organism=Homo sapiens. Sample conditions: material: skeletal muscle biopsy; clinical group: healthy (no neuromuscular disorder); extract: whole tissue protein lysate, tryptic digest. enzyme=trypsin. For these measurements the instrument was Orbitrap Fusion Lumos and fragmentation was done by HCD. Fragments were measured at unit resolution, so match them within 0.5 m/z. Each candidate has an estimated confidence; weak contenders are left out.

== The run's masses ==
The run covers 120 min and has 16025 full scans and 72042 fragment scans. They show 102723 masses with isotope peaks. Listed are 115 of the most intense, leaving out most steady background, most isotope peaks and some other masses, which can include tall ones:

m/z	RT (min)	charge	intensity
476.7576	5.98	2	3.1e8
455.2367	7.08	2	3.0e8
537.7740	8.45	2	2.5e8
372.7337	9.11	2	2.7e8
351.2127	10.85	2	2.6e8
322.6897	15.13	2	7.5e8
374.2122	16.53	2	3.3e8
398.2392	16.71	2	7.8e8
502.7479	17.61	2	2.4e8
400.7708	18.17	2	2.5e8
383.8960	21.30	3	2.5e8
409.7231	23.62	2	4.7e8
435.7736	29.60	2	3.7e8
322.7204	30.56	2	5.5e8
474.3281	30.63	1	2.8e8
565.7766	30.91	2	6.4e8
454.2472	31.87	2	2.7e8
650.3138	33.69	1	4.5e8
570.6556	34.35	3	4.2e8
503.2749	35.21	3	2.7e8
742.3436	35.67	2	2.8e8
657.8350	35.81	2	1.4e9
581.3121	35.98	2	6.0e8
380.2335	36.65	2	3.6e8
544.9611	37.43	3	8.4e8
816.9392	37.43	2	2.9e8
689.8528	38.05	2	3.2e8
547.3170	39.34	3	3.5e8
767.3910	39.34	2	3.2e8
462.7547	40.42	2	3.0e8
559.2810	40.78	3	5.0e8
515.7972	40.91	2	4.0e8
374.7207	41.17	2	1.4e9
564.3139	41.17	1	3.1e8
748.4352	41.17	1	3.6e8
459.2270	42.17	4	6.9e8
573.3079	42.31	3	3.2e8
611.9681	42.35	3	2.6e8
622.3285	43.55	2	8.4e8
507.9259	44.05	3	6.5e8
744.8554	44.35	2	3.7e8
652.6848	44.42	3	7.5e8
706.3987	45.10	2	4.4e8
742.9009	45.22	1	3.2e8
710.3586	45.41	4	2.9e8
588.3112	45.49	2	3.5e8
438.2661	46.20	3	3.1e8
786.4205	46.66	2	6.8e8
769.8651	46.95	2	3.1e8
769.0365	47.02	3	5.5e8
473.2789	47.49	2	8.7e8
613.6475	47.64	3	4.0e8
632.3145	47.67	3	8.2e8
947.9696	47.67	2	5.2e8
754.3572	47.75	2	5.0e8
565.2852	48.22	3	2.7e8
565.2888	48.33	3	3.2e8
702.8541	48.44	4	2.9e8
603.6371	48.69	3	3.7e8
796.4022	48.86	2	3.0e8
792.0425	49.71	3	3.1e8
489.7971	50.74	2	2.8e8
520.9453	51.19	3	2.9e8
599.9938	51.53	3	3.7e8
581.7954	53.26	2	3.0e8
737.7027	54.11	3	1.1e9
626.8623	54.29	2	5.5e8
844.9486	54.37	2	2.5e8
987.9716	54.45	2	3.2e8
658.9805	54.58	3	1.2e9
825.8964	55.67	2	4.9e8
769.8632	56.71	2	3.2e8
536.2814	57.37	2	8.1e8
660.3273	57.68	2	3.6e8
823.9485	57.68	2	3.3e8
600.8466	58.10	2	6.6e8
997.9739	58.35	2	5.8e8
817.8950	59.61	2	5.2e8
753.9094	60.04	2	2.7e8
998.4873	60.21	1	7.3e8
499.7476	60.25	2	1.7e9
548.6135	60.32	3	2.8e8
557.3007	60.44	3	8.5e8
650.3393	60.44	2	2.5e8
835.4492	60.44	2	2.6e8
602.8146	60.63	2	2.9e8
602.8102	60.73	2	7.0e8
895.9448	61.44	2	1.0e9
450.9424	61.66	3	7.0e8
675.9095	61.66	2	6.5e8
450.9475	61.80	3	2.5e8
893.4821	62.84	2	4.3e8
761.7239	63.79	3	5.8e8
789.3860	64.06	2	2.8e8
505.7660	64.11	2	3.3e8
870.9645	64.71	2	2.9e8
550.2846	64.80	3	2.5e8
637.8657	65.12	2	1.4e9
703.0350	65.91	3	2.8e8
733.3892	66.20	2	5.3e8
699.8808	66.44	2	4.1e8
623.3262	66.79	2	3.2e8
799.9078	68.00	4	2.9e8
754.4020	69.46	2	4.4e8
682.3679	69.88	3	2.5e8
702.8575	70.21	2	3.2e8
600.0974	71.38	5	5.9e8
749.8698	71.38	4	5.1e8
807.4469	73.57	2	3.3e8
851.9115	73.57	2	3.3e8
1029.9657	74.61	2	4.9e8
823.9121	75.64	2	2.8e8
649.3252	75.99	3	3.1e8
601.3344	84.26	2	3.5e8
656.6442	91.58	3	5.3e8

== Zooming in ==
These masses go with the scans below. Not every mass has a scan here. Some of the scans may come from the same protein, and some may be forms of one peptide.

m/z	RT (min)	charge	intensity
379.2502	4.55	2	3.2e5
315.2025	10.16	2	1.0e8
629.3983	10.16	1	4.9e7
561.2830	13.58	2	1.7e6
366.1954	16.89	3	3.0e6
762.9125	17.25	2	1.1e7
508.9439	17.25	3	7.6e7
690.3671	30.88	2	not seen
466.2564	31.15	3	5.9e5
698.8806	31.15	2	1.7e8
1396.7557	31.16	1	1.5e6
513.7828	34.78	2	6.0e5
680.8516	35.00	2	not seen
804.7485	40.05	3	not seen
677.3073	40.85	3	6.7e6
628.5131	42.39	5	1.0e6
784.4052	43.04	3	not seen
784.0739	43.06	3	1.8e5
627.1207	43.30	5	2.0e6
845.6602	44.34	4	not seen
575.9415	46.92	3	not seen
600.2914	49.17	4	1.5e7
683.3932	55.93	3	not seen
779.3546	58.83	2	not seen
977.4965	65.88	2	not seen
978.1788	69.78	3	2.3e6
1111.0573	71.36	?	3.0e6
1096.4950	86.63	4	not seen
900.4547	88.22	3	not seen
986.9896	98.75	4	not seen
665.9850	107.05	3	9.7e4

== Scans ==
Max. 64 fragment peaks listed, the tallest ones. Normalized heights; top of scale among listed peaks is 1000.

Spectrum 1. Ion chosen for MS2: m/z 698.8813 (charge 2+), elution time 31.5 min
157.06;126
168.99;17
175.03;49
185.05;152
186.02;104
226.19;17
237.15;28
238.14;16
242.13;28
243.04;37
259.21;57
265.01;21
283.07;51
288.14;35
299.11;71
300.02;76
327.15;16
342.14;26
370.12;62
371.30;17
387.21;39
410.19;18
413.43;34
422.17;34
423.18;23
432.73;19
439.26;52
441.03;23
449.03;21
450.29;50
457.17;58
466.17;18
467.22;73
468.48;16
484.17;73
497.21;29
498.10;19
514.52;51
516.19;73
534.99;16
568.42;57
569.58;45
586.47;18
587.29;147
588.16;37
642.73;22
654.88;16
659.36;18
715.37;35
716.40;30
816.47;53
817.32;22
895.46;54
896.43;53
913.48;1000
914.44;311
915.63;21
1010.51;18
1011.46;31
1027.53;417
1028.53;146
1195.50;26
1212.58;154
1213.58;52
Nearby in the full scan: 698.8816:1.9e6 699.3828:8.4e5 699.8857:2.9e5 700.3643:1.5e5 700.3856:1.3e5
Matched peaks: a(2) or y(1)-H2O (157.06), y(1) (175.03), b(2) (185.05), b(3) (242.13), y(2) (288.14), a(4) (342.14), b(4) (370.12), b(4) isotope (371.30), y(3) (387.21), y(8)++ (457.17), b(5)-H2O (466.17), b(5)-NH3 (467.22), b(5) (484.17), y(4) (516.19), y(5) (587.29), y(5) isotope (588.16), y(6) (715.37), y(7) (816.47), y(7) isotope (817.32), y(8)-H2O (895.46), y(8) (913.48), y(8) isotope (914.44), y(9) (1027.53), y(9) isotope (1028.53), y(11)-NH3 (1195.50), y(11) (1212.58), y(11) isotope (1213.58)
Proposed peptide: ALGQNPTQAEVLR, 99%

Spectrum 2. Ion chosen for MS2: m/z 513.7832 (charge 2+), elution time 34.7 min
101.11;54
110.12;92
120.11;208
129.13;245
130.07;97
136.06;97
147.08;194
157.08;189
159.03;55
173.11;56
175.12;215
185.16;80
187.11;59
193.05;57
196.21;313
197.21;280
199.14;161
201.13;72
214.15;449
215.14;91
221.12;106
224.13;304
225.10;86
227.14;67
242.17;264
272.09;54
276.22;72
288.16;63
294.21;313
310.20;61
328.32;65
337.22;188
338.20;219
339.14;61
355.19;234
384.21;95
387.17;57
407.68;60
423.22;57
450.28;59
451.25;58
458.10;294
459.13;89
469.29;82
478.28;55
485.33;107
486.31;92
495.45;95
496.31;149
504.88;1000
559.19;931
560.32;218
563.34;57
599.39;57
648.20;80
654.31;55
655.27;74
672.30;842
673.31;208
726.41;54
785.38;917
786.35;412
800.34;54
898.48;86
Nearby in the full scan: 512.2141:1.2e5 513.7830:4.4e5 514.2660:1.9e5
Matched peaks: a(1) (101.11), y(1)-H2O (157.08), y(1) (175.12), a(2) (214.15), b(2)-H2O (224.13), b(2) (242.17), y(2) (272.09), b(3)-H2O (337.22), b(3)-NH3 (338.20), b(3) (355.19), y(7)-H2O++ (384.21), y(3) (387.17), b(4)-H2O (450.28), y(4) (458.10), y(4) isotope (459.13), parent-H2O++ (504.88), y(5) (559.19), y(5) isotope (560.32), y(6)-H2O (654.31), y(6)-NH3 (655.27), y(6) (672.30), y(6) isotope (673.31), y(7) (785.38), y(7) isotope (786.35), y(8) (898.48)
Proposed peptide: QLLLTADD[-18.0106]R, 65% or QLLLTAD[-18.0106]DR, 20%
The site of the modification is ambiguous.

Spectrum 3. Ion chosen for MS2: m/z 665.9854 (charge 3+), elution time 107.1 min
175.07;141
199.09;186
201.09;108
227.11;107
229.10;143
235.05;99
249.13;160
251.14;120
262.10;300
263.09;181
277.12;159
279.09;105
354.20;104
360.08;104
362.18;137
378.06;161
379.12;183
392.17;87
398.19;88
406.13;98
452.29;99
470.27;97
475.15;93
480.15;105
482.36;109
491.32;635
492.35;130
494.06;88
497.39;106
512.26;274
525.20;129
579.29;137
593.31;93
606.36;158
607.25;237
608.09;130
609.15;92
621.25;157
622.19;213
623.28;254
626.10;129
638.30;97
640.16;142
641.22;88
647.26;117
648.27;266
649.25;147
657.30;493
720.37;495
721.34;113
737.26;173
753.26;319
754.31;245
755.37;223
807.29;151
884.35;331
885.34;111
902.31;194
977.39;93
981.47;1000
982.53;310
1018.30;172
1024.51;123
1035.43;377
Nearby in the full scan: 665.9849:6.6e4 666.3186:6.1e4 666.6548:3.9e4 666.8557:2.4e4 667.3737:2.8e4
Matched peaks: y(1) (175.07), a(2) (235.05), y(2) (262.10), b(3)-H2O (360.08), b(3) (378.06), y(8)++ (491.32), y(4) (512.26), b(4) (525.20), y(10)++ (621.25), y(5)-NH3 (623.28), y(5) (640.16), b(6)-H2O (737.26), y(6) (753.26), y(7) (884.35), y(7) isotope (885.34), b(7) (902.31), y(8) (981.47), y(8) isotope (982.53)
Proposed peptide: MMDFETFLPMLQHISK[+27.9949], 85% or MMDFETFLPMLQHIS[+27.9949]K, 5%
The site of the modification is ambiguous.

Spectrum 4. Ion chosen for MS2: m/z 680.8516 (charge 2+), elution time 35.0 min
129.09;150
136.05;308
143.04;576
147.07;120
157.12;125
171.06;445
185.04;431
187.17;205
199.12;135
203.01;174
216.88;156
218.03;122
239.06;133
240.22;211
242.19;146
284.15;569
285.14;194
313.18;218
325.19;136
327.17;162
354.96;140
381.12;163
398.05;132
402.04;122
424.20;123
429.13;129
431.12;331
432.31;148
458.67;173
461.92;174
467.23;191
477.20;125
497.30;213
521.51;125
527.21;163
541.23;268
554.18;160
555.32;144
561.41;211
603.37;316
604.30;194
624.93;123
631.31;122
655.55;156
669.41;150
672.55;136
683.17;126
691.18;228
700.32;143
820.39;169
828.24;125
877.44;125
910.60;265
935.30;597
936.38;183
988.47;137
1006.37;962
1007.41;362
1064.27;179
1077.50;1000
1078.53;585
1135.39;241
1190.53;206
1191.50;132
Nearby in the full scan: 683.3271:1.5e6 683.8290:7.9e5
Matched peaks: y(1)-H2O (129.09), a(2) (143.04), y(1) (147.07), b(2) (171.06), b(3) (284.15), y(3)-H2O (313.18), a(4) (327.17), b(6) (541.23), y(6) (604.30), y(7) (691.18), y(8) (820.39), y(9) (935.30), y(9) isotope (936.38), y(10) (1006.37), y(10) isotope (1007.41), y(11) (1077.50), y(11) isotope (1078.53), y(12) (1190.53), y(12) isotope (1191.50)
Proposed peptide: GILAADESTGS[+27.9949]IAK, 55% or GILAADEST[+27.9949]GSIAK, 30%
The site of the modification is ambiguous.

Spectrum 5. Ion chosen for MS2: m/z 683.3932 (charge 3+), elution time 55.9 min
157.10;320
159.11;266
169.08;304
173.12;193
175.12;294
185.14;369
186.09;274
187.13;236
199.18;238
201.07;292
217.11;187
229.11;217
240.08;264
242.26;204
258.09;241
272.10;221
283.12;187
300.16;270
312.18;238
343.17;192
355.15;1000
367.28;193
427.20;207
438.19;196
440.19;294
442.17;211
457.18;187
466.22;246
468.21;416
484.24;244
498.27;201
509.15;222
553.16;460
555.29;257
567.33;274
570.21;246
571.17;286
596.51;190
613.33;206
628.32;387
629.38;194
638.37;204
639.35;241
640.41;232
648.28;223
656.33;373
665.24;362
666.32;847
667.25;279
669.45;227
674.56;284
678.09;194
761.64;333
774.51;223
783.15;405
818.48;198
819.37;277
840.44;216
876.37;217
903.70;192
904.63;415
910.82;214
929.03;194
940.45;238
Compared with scan 1, the neutral mass is about 651.41 Da heavier. Shared peaks include that scan's b(2), b(3), b(5) and y(1). Moved by the same mass, divided by the ion's charge: that scan's y(8)++ to 783.15 (y(14)++ here).
Matched peaks: a(2) or y(1)-H2O (157.10), y(1) (175.12), b(2) (185.14), b(3) (242.26), y(2) (272.10), y(4) (457.18), b(5)-H2O (466.22), b(5) (484.24), y(5) (570.21), y(6) (669.45), y(14)++ (783.15)
Proposed peptide: ALGQNPTQ[+0.9840]AEVLRVLGKPR, 70% or ALGQNPTQAEVLR[+0.9840]VLGKPR, 10%
The site of the modification is ambiguous.

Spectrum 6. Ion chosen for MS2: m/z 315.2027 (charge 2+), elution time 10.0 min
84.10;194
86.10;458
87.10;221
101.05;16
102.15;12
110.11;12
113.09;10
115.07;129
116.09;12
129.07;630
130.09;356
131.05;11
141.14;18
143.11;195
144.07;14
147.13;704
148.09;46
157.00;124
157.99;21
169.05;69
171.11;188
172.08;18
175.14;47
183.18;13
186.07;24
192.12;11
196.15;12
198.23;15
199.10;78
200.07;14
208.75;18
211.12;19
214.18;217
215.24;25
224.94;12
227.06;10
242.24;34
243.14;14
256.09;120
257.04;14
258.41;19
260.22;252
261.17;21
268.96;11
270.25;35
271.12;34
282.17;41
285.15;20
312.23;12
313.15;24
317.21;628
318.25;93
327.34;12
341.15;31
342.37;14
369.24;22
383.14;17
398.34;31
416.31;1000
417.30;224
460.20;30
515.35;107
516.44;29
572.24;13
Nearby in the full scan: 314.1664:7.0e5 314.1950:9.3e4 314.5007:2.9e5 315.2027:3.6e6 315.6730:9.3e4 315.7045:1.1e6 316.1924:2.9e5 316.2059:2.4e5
Matched peaks: imm(L/I) (86.10), b(2) (115.07), y(1)-H2O (129.07), y(1) (147.13), a(3) (186.07), b(3) (214.18), y(2)-H2O (242.24), y(2) (260.22), b(4) (313.15), y(3) (317.21), y(4)-H2O (398.34), y(4) (416.31), y(4) isotope (417.30), y(5) (515.35), y(5) isotope (516.44)
Proposed peptide: GGVVGIK, 99%

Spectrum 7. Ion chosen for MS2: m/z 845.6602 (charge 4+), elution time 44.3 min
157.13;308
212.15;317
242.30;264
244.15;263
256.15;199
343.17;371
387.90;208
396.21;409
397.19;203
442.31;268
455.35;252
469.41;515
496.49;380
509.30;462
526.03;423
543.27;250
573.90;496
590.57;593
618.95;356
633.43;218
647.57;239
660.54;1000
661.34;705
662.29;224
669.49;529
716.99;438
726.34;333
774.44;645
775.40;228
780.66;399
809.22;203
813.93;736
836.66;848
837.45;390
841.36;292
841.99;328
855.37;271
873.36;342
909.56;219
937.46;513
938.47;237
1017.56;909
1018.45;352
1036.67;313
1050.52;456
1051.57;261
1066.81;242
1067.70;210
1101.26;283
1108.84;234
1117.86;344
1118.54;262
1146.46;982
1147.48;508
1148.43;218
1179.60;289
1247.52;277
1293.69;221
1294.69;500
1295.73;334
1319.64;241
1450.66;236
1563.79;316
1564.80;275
Matched peaks: a(2) (157.13), a(3) (244.15), b(7)++ (387.90), b(8)++ (469.41), b(9)++ (526.03), y(8)++ (573.90), b(10)++ (590.57), b(11)++ (618.95), b(12)++ (669.49), b(13)++ (726.34), b(7) (774.44), b(7) isotope (775.40), parent-H2O++++ (841.36), y(5) (855.37), b(8) (937.46), b(8) isotope (938.47), b(18)++ (1017.56), b(9) (1050.52), b(9) isotope (1051.57), y(18)++ (1101.26), b(20)-H2O++ (1108.84), b(20)++ (1117.86), y(8) (1146.46), y(8) isotope (1147.48), b(10) (1179.60), y(9) (1247.52), b(12)-H2O (1319.64), b(13) (1450.66), b(14) (1563.79), b(14) isotope (1564.80)
Proposed peptide: ALSDHHIYLEGTLLKPNMVTPGHAC[+305.0682]TQK, 80%

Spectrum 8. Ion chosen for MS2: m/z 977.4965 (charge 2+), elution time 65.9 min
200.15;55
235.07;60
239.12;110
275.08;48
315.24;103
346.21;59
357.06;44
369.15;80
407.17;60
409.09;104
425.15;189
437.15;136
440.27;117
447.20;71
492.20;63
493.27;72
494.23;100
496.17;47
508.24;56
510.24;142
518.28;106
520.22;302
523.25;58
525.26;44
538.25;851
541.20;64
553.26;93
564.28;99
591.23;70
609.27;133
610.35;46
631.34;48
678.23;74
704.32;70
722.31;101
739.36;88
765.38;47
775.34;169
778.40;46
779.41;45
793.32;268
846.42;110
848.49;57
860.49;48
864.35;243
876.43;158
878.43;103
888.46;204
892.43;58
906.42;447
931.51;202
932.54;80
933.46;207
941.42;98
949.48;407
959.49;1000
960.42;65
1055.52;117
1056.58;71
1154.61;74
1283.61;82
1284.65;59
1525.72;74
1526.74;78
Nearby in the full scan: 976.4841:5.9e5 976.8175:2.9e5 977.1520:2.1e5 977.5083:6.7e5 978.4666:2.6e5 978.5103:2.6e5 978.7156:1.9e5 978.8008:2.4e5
Matched peaks: y(3) (275.08), b(3) (315.24), y(4) (346.21), y(5) (447.20), y(6) (518.28), b(5)-NH3 (525.26), y(7) (631.34), y(8) (778.40), y(16)++ (878.43), y(9) (892.43), y(10) (1055.52), y(10) isotope (1056.58), y(11) (1154.61), y(12) (1283.61), y(12) isotope (1284.65), y(14) (1526.74)
Proposed peptide: AKDINQ[+0.9840]EVYNFLATAGAK, 50% or AKDIN[+0.9840]QEVYNFLATAGAK, 40%
The site of the modification is ambiguous.

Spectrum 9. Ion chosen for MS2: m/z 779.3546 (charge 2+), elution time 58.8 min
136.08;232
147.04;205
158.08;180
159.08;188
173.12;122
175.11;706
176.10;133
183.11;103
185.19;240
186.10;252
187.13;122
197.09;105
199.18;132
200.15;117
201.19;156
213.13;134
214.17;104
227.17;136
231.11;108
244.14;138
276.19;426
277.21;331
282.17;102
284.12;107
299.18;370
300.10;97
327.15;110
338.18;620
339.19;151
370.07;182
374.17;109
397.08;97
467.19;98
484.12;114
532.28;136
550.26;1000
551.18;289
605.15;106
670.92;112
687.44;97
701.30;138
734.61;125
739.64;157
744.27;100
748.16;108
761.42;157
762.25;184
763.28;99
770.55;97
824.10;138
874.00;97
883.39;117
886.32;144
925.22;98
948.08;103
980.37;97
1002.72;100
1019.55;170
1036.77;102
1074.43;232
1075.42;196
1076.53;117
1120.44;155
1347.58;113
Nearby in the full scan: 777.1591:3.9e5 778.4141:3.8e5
Matched peaks: imm(Y) (136.08), a(2) or y(1)-NH3 (158.08), y(1) (175.11), b(2) (186.10), b(3)-NH3 (282.17), b(3) (299.18), y(2) (338.18), b(4) (370.07), b(5)-NH3 (467.19), b(5) (484.12), y(4)-H2O (532.28), y(4) (550.26), y(4) isotope (551.18), y(5) (701.30), parent-H2O++ (770.55), y(8) (1074.43), y(8) isotope (1075.42)
Proposed peptide: NALANPLYC[+47.9847]PDYR, 90%

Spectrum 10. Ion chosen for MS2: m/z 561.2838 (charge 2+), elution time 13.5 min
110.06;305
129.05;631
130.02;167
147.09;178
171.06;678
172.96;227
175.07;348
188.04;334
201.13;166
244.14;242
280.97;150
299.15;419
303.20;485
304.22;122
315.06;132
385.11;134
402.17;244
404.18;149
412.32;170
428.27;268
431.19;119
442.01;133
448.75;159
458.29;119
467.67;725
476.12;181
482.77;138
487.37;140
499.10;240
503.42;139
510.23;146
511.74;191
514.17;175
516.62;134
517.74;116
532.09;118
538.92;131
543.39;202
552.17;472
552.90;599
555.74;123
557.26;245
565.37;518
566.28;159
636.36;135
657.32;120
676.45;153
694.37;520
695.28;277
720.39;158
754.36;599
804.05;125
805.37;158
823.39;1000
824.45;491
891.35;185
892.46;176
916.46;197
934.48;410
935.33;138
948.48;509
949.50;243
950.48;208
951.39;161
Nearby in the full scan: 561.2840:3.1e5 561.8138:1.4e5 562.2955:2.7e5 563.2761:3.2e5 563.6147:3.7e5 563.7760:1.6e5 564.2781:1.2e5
Matched peaks: b(2) (171.06), y(1) (175.07), b(3) (299.15), y(2) (303.20), y(3) (402.17), y(6)++ (412.32), b(4) (428.27), y(8)++ (511.74), parent-H2O++ (552.17), b(5) (557.26), y(4) (565.37), y(4) isotope (566.28), y(5) (694.37), y(5) isotope (695.28), b(6) (720.39), y(6)-H2O (805.37), y(6) (823.39), y(6) isotope (824.45)
Proposed peptide: [+27.9949]-AAQEEYVKR, 90%

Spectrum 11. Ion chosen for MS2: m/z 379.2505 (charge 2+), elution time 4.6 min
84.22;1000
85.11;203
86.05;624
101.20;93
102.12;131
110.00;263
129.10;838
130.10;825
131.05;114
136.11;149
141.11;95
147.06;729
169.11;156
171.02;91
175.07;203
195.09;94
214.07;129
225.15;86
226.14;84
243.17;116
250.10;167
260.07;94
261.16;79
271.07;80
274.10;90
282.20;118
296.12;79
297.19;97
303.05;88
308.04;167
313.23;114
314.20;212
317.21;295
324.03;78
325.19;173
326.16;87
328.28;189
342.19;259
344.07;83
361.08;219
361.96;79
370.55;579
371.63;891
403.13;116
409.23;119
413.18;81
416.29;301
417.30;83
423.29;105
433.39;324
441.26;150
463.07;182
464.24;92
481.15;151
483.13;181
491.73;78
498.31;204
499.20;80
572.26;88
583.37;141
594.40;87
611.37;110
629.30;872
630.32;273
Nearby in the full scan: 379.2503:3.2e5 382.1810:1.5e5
Relative to scan 6, the neutral mass is about 128.10 Da heavier. The peaks in common include that scan's y(1), y(2), y(3) and y(4). Moved by the same mass: scan 6's b(2) to 243.17 (b(3) here), b(3) to 342.19 (b(4) here), b(4) to 441.26 (b(5) here).
Matched peaks: imm(L/I) (86.05), y(1)-H2O (129.10), y(1) (147.06), b(2)-NH3 (169.11), b(3)-H2O (225.15), b(3) (243.17), y(2) (260.07), y(3) (317.21), b(4)-NH3 (325.19), b(4) (342.19), parent-H2O++ (370.55), y(4) (416.29), y(4) isotope (417.30), b(5)-H2O (423.29), b(5) (441.26), b(6) (498.31), b(6) isotope (499.20), b(7) (611.37), y(7) (629.30), y(7) isotope (630.32)
Proposed peptide: KGGVVGIK, 99%

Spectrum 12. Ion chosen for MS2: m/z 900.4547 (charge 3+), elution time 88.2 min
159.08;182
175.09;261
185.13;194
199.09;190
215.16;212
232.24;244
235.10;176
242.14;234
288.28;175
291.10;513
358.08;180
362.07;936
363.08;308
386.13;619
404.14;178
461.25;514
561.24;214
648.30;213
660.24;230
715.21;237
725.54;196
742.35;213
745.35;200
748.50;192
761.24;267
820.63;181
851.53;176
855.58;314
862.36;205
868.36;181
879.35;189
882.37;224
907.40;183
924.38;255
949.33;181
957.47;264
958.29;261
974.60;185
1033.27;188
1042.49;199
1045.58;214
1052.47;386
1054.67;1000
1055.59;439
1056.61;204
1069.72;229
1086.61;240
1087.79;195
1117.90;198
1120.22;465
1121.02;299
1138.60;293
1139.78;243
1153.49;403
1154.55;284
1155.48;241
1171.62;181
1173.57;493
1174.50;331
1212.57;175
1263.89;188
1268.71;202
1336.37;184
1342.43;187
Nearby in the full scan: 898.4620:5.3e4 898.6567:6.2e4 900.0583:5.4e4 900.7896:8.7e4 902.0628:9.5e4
Matched peaks: y(1) (175.09), b(2) (291.10), b(3) (362.07), b(3) isotope (363.08), b(4) (461.25), y(5) (561.24), y(6) (660.24), y(7) (761.24), b(17)-H2O++ (879.35), y(8)-NH3 (907.40), y(8) (924.38), y(18)++ (957.47), y(20)-H2O++ (1045.58), y(10) (1052.47), y(20)++ (1054.67), y(21)++ (1120.22), y(11) (1153.49), y(11) isotope (1154.55)
Proposed peptide: [+27.9949]-YVAVMPPHIGDQPLTGAYTVTLDGR, 90%

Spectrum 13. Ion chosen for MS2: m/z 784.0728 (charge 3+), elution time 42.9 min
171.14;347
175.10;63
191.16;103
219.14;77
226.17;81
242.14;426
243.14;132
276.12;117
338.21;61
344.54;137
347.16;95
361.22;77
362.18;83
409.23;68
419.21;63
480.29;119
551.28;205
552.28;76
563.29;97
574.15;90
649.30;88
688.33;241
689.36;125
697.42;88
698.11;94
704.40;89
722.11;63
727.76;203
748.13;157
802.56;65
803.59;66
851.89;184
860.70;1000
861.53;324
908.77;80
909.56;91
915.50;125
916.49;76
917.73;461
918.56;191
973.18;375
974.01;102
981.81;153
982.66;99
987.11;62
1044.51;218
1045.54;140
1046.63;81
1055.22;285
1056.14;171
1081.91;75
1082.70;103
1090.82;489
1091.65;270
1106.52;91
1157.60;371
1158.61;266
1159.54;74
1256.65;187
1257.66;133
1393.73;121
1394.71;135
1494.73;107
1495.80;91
Matched peaks: b(2) (171.14), y(1) (175.10), b(3) (242.14), y(5)++ (276.12), y(2) (338.21), a(4) (361.22), y(3) (409.23), y(4) (480.29), y(5) (551.28), y(5) isotope (552.28), y(15)+++ (574.15), y(6) (688.33), y(6) isotope (689.36), y(12)++ (697.42), y(13)++ (748.13), y(15)-NH3++ or y(15)-H2O++ (851.89), y(15)++ (860.70), y(8) (915.50), y(8) isotope (916.49), y(16)++ (917.73), y(17)++ (981.81), y(9) (1044.51), y(9) isotope (1045.54), y(18)++ (1055.22), y(19)++ (1090.82), y(10) (1157.60), y(10) isotope (1158.61), y(11) (1256.65), y(11) isotope (1257.66), y(12) (1393.73), y(13) (1494.73), y(13) isotope (1495.80)
Proposed peptide: AVAFQNPQTHVIENLHAAAYR, 99%

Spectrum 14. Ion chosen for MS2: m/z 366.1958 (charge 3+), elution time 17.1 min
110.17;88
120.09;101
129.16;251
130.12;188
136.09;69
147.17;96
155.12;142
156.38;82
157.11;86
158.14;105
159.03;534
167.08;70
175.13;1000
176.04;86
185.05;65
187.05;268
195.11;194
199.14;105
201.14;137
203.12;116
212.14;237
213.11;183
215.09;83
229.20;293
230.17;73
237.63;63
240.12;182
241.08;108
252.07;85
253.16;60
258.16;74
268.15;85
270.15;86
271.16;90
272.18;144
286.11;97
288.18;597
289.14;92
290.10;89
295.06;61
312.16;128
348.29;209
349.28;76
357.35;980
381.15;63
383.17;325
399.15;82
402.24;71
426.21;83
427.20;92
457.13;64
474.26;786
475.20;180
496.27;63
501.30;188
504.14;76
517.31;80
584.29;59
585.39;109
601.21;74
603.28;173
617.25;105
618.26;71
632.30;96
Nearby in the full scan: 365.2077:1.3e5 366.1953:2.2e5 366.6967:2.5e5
Matched peaks: imm(H) (110.17), a(1) (129.16), b(1) or y(1)-H2O (157.11), y(1) (175.13), a(2) (258.16), b(2)-H2O (268.15), b(2) (286.11), y(2)-NH3 (295.06), y(2) (312.16), b(6)++ (357.35), b(3)-H2O (381.15), y(3) (383.17), b(3) (399.15), y(4) (496.27), b(5)-NH3 (584.29), b(5) (601.21)
Proposed peptide: [+27.9949]-KELSDIAHR, 25% or KELS[+27.9949]DIAHR, 5%
The site of the modification is ambiguous.

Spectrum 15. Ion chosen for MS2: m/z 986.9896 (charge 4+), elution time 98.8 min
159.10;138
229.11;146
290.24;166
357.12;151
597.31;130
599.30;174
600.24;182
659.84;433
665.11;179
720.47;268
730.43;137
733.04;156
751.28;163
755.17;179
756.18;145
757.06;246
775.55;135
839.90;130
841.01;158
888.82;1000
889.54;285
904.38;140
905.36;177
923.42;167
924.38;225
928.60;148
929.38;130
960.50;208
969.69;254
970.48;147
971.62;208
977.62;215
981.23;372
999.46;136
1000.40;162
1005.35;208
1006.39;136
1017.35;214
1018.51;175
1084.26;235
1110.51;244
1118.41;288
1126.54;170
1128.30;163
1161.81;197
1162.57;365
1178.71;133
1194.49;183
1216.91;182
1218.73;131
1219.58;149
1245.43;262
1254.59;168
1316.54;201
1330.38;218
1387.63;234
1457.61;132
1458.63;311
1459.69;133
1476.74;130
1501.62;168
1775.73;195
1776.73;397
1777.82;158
Matched peaks: imm(W) (159.10), y(2)-NH3 (229.11), b(14)++ (755.17), y(16)++ (839.90), y(17)++ (888.82), y(8) (904.38), b(8) (924.38), b(9) (981.23), y(9)-H2O (999.46), y(9)-NH3 (1000.40), y(9) (1017.35), y(9) isotope (1018.51), y(20)++ (1084.26), b(10) (1110.51), b(22)++ (1162.57), y(23)++ (1218.73), y(11) (1245.43), y(24)++ (1254.59), y(12) (1316.54), y(13) (1387.63), y(14) (1458.63), y(14) isotope (1459.69), y(17) (1775.73)
Proposed peptide: LGHLVSWMGEQAEALGVEVYPGYAAAEVLFHDDGSVK, 99%

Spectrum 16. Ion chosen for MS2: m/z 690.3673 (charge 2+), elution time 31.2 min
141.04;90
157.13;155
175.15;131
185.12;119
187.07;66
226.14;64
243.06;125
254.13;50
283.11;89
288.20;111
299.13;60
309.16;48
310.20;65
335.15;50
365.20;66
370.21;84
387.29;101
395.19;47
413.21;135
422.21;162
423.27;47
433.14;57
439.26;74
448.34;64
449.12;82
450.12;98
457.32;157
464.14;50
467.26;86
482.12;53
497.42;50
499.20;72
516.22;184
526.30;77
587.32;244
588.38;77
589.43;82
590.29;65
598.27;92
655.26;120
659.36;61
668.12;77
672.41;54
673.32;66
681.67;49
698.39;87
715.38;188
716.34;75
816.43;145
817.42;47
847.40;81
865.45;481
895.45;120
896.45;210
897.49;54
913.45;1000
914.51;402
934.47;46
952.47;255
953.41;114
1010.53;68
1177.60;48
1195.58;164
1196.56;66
Against scan 1, this peptide measures about 17.03 Da lighter. The peaks in common include that scan's y(2), y(3), y(4), y(5), y(6), y(7), y(8) and y(8)++. Shifted by that mass: scan 1's b(5) to 467.26, y(9) to 1010.53, y(11) to 1195.58.
Matched peaks: a(2) or y(1)-H2O (157.13), y(1) (175.15), b(2) (185.12), y(2) (288.20), b(4) (370.21), y(3) (387.29), a(5) (439.26), b(5)-H2O (449.12), b(5)-NH3 (450.12), y(8)++ (457.32), b(5) (467.26), y(4)-NH3 (499.20), y(4) (516.22), y(5) (587.32), y(5) isotope (588.38), y(11)-H2O++ (589.43), y(11)++ (598.27), y(6)-NH3 (698.39), y(6) (715.38), y(6) isotope (716.34), y(7) (816.43), y(7) isotope (817.42), b(9)-NH3 (847.40), y(8)-H2O (895.45), y(8)-NH3 (896.45), y(8)-NH3 isotope (897.49), y(8) (913.45), y(8) isotope (914.51), y(9) (1010.53), y(11) (1195.58), y(11) isotope (1196.56)
Proposed peptide: ALGQN[-17.0265]PTQAEVLR, 55% or ALGQ[-17.0265]NPTQAEVLR, 15%
The site of the modification is ambiguous.

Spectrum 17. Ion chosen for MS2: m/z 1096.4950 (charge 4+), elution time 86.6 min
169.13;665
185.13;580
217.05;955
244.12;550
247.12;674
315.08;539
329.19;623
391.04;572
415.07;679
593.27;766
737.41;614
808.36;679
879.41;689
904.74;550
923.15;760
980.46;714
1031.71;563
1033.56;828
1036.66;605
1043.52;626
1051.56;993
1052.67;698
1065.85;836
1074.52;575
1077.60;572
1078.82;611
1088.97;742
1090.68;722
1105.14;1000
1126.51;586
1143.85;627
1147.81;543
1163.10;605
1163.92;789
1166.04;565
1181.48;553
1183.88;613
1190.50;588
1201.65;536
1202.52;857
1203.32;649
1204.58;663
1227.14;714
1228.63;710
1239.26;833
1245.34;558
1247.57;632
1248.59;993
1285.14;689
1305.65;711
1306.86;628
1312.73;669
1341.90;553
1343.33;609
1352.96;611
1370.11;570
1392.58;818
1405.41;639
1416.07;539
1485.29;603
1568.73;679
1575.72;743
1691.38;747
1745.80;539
Matched peaks: -
Proposed peptide: not identified

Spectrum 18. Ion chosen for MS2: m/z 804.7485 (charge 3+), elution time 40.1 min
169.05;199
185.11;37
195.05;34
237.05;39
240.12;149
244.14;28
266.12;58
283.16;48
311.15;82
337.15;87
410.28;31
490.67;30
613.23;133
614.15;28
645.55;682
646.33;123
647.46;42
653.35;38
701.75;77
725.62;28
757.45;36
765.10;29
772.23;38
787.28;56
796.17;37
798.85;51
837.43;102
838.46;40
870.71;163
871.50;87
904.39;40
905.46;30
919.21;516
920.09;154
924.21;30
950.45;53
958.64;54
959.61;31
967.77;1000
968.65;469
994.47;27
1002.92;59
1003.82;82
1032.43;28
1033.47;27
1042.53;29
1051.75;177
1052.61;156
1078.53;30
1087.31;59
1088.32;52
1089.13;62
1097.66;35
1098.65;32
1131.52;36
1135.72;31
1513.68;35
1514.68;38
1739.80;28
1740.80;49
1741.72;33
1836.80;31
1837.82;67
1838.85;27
Matched peaks: b(3) (240.12), a(4) (283.16), b(4) (311.15), b(8)++ (337.15), y(16)+++ (613.23), y(17)+++ (645.55), y(11)++ (653.35), parent-H2O+++ (798.85), y(15)++ (870.71), y(16)++ (919.21), y(17)-H2O++ (958.64), y(17)++ (967.77), y(18)++ (1002.92), y(19)-H2O++ (1042.53), y(19)++ (1051.75), y(20)++ (1087.31), y(10)-H2O (1131.52), y(21)++ (1135.72), y(13) (1513.68), y(13) isotope (1514.68), y(15) (1739.80), y(16) (1836.80)
Proposed peptide: AAPAPAPPPEPE[-18.0106]RPKEVEFDASK, 45% or AAPAPAPPPEPERPKEVEFD[-18.0106]ASK, 15% or AAPAPAPPPEPERPKEVEFDAS[-18.0106]K, 10% or AAPAPAPPPEPERPKE[-18.0106]VEFDASK, 5%
The site of the modification is ambiguous.

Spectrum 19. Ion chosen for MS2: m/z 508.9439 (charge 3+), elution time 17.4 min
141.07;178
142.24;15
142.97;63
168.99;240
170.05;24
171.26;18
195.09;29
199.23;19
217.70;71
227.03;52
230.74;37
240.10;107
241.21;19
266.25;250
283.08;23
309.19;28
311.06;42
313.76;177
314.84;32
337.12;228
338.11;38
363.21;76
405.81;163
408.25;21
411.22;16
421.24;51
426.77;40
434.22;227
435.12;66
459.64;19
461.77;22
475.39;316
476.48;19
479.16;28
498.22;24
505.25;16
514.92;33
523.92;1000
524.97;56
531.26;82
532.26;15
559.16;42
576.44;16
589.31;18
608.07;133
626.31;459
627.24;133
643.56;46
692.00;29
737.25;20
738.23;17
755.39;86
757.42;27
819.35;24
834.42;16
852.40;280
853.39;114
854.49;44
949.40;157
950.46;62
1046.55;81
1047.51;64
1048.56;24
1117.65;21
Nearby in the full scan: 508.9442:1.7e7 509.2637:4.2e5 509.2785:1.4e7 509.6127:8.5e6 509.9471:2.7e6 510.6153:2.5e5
Matched peaks: b(2) (142.97), y(2)-NH3 (227.03), b(3) (240.10), b(4) (311.06), y(5)++ (313.76), b(8)++ (337.12), y(11)+++ (405.81), b(5) (408.25), y(7)++ (426.77), y(8)++ (475.39), b(6) (479.16), y(9)++ (523.92), y(10)++ (559.16), y(11)++ (608.07), y(5) (626.31), y(5) isotope (627.24), y(12)++ (643.56), y(13)++ (692.00), y(6)-H2O (737.25), y(6) (755.39), y(7) (852.40), y(7) isotope (853.39), y(8) (949.40), y(8) isotope (950.46), y(9) (1046.55), y(9) isotope (1047.51), y(10) (1117.65)
Proposed peptide: AAPAPAPPPEPERPK, 99%

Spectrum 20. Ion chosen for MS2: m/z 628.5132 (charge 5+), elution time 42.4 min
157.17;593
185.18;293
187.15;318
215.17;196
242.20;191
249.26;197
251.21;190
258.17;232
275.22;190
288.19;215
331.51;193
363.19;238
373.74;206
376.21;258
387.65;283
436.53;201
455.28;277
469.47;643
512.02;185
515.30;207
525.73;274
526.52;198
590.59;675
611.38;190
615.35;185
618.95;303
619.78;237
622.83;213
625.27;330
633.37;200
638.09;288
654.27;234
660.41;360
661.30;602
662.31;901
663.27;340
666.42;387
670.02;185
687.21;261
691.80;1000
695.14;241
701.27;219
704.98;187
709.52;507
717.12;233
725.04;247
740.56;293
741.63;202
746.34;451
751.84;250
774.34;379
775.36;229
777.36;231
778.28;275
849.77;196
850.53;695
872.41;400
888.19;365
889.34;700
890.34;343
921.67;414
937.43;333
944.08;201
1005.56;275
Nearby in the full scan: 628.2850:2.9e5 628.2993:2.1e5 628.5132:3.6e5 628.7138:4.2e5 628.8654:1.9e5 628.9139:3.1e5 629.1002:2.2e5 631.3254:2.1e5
Matched peaks: -
Proposed peptide: not identified

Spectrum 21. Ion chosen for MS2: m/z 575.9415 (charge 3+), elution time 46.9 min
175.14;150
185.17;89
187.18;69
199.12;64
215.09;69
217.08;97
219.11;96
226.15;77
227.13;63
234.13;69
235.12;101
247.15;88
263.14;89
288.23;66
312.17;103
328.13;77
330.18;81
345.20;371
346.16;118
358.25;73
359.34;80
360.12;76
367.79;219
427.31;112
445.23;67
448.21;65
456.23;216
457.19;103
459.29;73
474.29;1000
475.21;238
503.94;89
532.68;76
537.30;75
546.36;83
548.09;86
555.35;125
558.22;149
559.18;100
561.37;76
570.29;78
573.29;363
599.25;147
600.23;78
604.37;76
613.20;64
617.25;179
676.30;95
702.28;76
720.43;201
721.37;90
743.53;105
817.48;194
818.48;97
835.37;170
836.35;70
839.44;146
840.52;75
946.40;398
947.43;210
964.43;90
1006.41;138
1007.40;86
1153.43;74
Matched peaks: y(1) (175.14), a(2) (215.09), b(2)-NH3 (226.15), y(2) (288.23), y(3)-NH3 (328.13), a(3) (330.18), y(3) (345.20), b(3) (358.25), y(4)-H2O (456.23), b(4) (459.29), y(4) (474.29), y(4) isotope (475.21), b(9)++ (503.94), y(9)-H2O++ (546.36), y(9)++ or y(5)-H2O (555.35), y(5) (573.29), b(6)-H2O (599.25), b(6) (617.25), y(6)-H2O (702.28), y(6) (720.43), y(6) isotope (721.37), y(7) (835.37), y(7) isotope (836.35), y(8) (946.40), y(8) isotope (947.43), b(9) (1006.41), b(9) isotope (1007.40), b(10) (1153.43)
Proposed peptide: NKDTGTYE[-18.0106]DFVEGLR, 50% or NKDTGTYED[-18.0106]FVEGLR, 30% or NKDTGT[-18.0106]YEDFVEGLR, 5%
The site of the modification is ambiguous.

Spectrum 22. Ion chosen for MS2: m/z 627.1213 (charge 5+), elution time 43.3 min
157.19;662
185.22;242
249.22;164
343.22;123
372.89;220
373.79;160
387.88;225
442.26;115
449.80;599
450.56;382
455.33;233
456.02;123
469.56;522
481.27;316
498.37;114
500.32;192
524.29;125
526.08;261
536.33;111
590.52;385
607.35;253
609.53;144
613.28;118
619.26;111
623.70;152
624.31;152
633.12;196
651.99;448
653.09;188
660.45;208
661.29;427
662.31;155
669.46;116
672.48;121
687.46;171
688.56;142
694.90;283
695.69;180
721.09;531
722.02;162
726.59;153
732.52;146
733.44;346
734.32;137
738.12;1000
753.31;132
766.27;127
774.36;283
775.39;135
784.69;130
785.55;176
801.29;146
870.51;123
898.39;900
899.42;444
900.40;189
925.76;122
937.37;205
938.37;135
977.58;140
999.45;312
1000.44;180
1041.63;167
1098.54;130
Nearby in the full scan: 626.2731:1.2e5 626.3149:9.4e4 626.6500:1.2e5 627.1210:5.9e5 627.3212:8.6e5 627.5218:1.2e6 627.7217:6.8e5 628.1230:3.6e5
Matched peaks: a(2) (157.19), y(6)++ (372.89), b(7)++ (387.88), y(8)++ (449.80), b(8)++ (469.56), y(9)++ (500.32), b(5) (524.29), y(4) (536.33), b(10)++ (590.52), y(5) (607.35), parent-H2O^5 (623.70), y(18)+++ (651.99), b(6) (661.29), b(6) isotope (662.31), b(12)++ (669.46), y(12)++ (672.48), y(13)++ (721.09), b(7) (774.36), b(7) isotope (775.39), y(7) (801.29), y(8) (898.39), y(8) isotope (899.42), b(8) (937.37), b(8) isotope (938.37), y(9) (999.45), y(9) isotope (1000.44), y(19)++ (1041.63), y(10) (1098.54)
Proposed peptide: ALSDHHIYLEGTLLKPNMVTPGHAC[+57.0215]TQK, 99%

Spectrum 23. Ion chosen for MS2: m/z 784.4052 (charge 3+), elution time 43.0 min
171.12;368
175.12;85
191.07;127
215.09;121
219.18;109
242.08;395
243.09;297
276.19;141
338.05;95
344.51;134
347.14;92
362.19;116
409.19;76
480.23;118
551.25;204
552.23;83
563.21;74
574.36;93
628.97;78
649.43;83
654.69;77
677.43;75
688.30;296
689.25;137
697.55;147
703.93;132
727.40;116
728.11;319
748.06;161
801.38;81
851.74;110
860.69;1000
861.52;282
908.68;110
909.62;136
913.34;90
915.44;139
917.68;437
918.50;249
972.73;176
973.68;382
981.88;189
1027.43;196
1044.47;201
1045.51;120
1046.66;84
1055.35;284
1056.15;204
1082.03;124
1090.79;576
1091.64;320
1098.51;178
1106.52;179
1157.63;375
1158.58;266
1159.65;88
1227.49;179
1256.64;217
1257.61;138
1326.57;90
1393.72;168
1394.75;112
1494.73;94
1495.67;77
Matched peaks: b(2) (171.12), y(1) (175.12), b(3) (242.08), y(5)++ (276.19), y(2) (338.05), y(3) (409.19), y(4) (480.23), y(5) (551.25), y(5) isotope (552.23), y(11)++ (628.97), y(17)+++ (654.69), y(6) (688.30), y(6) isotope (689.25), y(12)++ (697.55), y(18)+++ (703.93), y(19)+++ (727.40), y(13)++ (748.06), y(7) (801.38), y(15)++ (860.69), y(8) (915.44), y(16)++ (917.68), y(17)++ (981.88), y(9)-NH3 (1027.43), y(9) (1044.47), y(9) isotope (1045.51), y(18)++ (1055.35), y(19)++ (1090.79), y(10) (1157.63), y(10) isotope (1158.58), y(11) (1256.64), y(11) isotope (1257.61), y(12) (1393.72), y(12) isotope (1394.75), y(13) (1494.73), y(13) isotope (1495.67)
Proposed peptide: AVAFQNPQTHVIENLHAAAYR isolated at M+1, 50% or AVAFQN[+0.9840]PQTHVIENLHAAAYR, 15% or AVAFQ[+0.9840]NPQTHVIENLHAAAYR, 10% or AVAFQNPQ[+0.9840]THVIENLHAAAYR, 10%

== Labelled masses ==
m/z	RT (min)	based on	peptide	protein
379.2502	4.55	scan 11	KGGVVGIK	ALDOA
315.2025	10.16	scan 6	GGVVGIK	ALDOA
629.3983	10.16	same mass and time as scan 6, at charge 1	GGVVGIK	ALDOA
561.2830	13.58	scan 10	[+27.9949]-AAQEEYVKR	ALDOA
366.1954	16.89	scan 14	[+27.9949]-KELSDIAHR (only a guess)	ALDOA, if the peptide is right
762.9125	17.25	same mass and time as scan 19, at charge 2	AAPAPAPPPEPERPK	MYL3
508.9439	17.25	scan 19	AAPAPAPPPEPERPK	MYL3
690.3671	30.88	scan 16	ALGQN[-17.0265]PTQAEVLR (uncertain)	MYL3, if the peptide is right
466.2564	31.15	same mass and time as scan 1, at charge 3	ALGQNPTQAEVLR	MYL3
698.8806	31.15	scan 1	ALGQNPTQAEVLR	MYL3
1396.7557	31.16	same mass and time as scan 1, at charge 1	ALGQNPTQAEVLR	MYL3
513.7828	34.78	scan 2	QLLLTADD[-18.0106]R (site uncertain)	ALDOA
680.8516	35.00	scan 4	GILAADESTGS[+27.9949]IAK (site uncertain)	ALDOA
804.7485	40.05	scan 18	AAPAPAPPPEPE[-18.0106]RPKEVEFDASK (only a guess)	MYL3, if the peptide is right
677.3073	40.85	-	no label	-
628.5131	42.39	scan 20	no label	-
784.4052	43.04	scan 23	AVAFQNPQTHVIENLHAAAYR isolated at M+1 (modification uncertain)	UQCRC2
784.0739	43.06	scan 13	AVAFQNPQTHVIENLHAAAYR	UQCRC2
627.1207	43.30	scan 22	ALSDHHIYLEGTLLKPNMVTPGHAC[+57.0215]TQK	ALDOA
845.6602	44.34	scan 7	ALSDHHIYLEGTLLKPNMVTPGHAC[+305.0682]TQK (uncertain)	ALDOA, if the peptide is right
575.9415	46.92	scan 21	NKDTGTYE[-18.0106]DFVEGLR (site uncertain)	MYL3
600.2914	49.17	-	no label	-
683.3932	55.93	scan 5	ALGQNPTQ[+0.9840]AEVLRVLGKPR (uncertain)	MYL3, if the peptide is right
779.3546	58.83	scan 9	NALANPLYC[+47.9847]PDYR	UQCRC2
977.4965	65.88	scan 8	AKDINQ[+0.9840]EVYNFLATAGAK (site uncertain)	ACO2
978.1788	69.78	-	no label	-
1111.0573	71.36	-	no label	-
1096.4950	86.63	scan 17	no label	-
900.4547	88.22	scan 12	[+27.9949]-YVAVMPPHIGDQPLTGAYTVTLDGR	BLVRB
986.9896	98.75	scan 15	LGHLVSWMGEQAEALGVEVYPGYAAAEVLFHDDGSVK	ETFDH
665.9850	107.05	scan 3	MMDFETFLPMLQHISK[+27.9949] (site uncertain)	MYL3

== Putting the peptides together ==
- Scans 1, 3, 19 and 21: 4 peptides of Myosin light chain 3 (MYL3, P08590). These scans cover residues 19-33, 82-94 and 108-138 of its 195 residues. Scans 5, 16 and 18 may belong here too.
- Scans 2, 4, 6, 10, 11 and 22: 6 peptides of Fructose-bisphosphate aldolase A (ALDOA, P04075). These scans cover residues 29-42, 61-69, 101-108, 216-243 and 323-331 of its 364 residues. Scans 7 and 14 may belong here too.
- Scans 9, 13 and 23: 2 peptides of Cytochrome b-c1 complex subunit 2, mitochondrial (UQCRC2, P22695). These scans cover residues 163-196 of its 453 residues.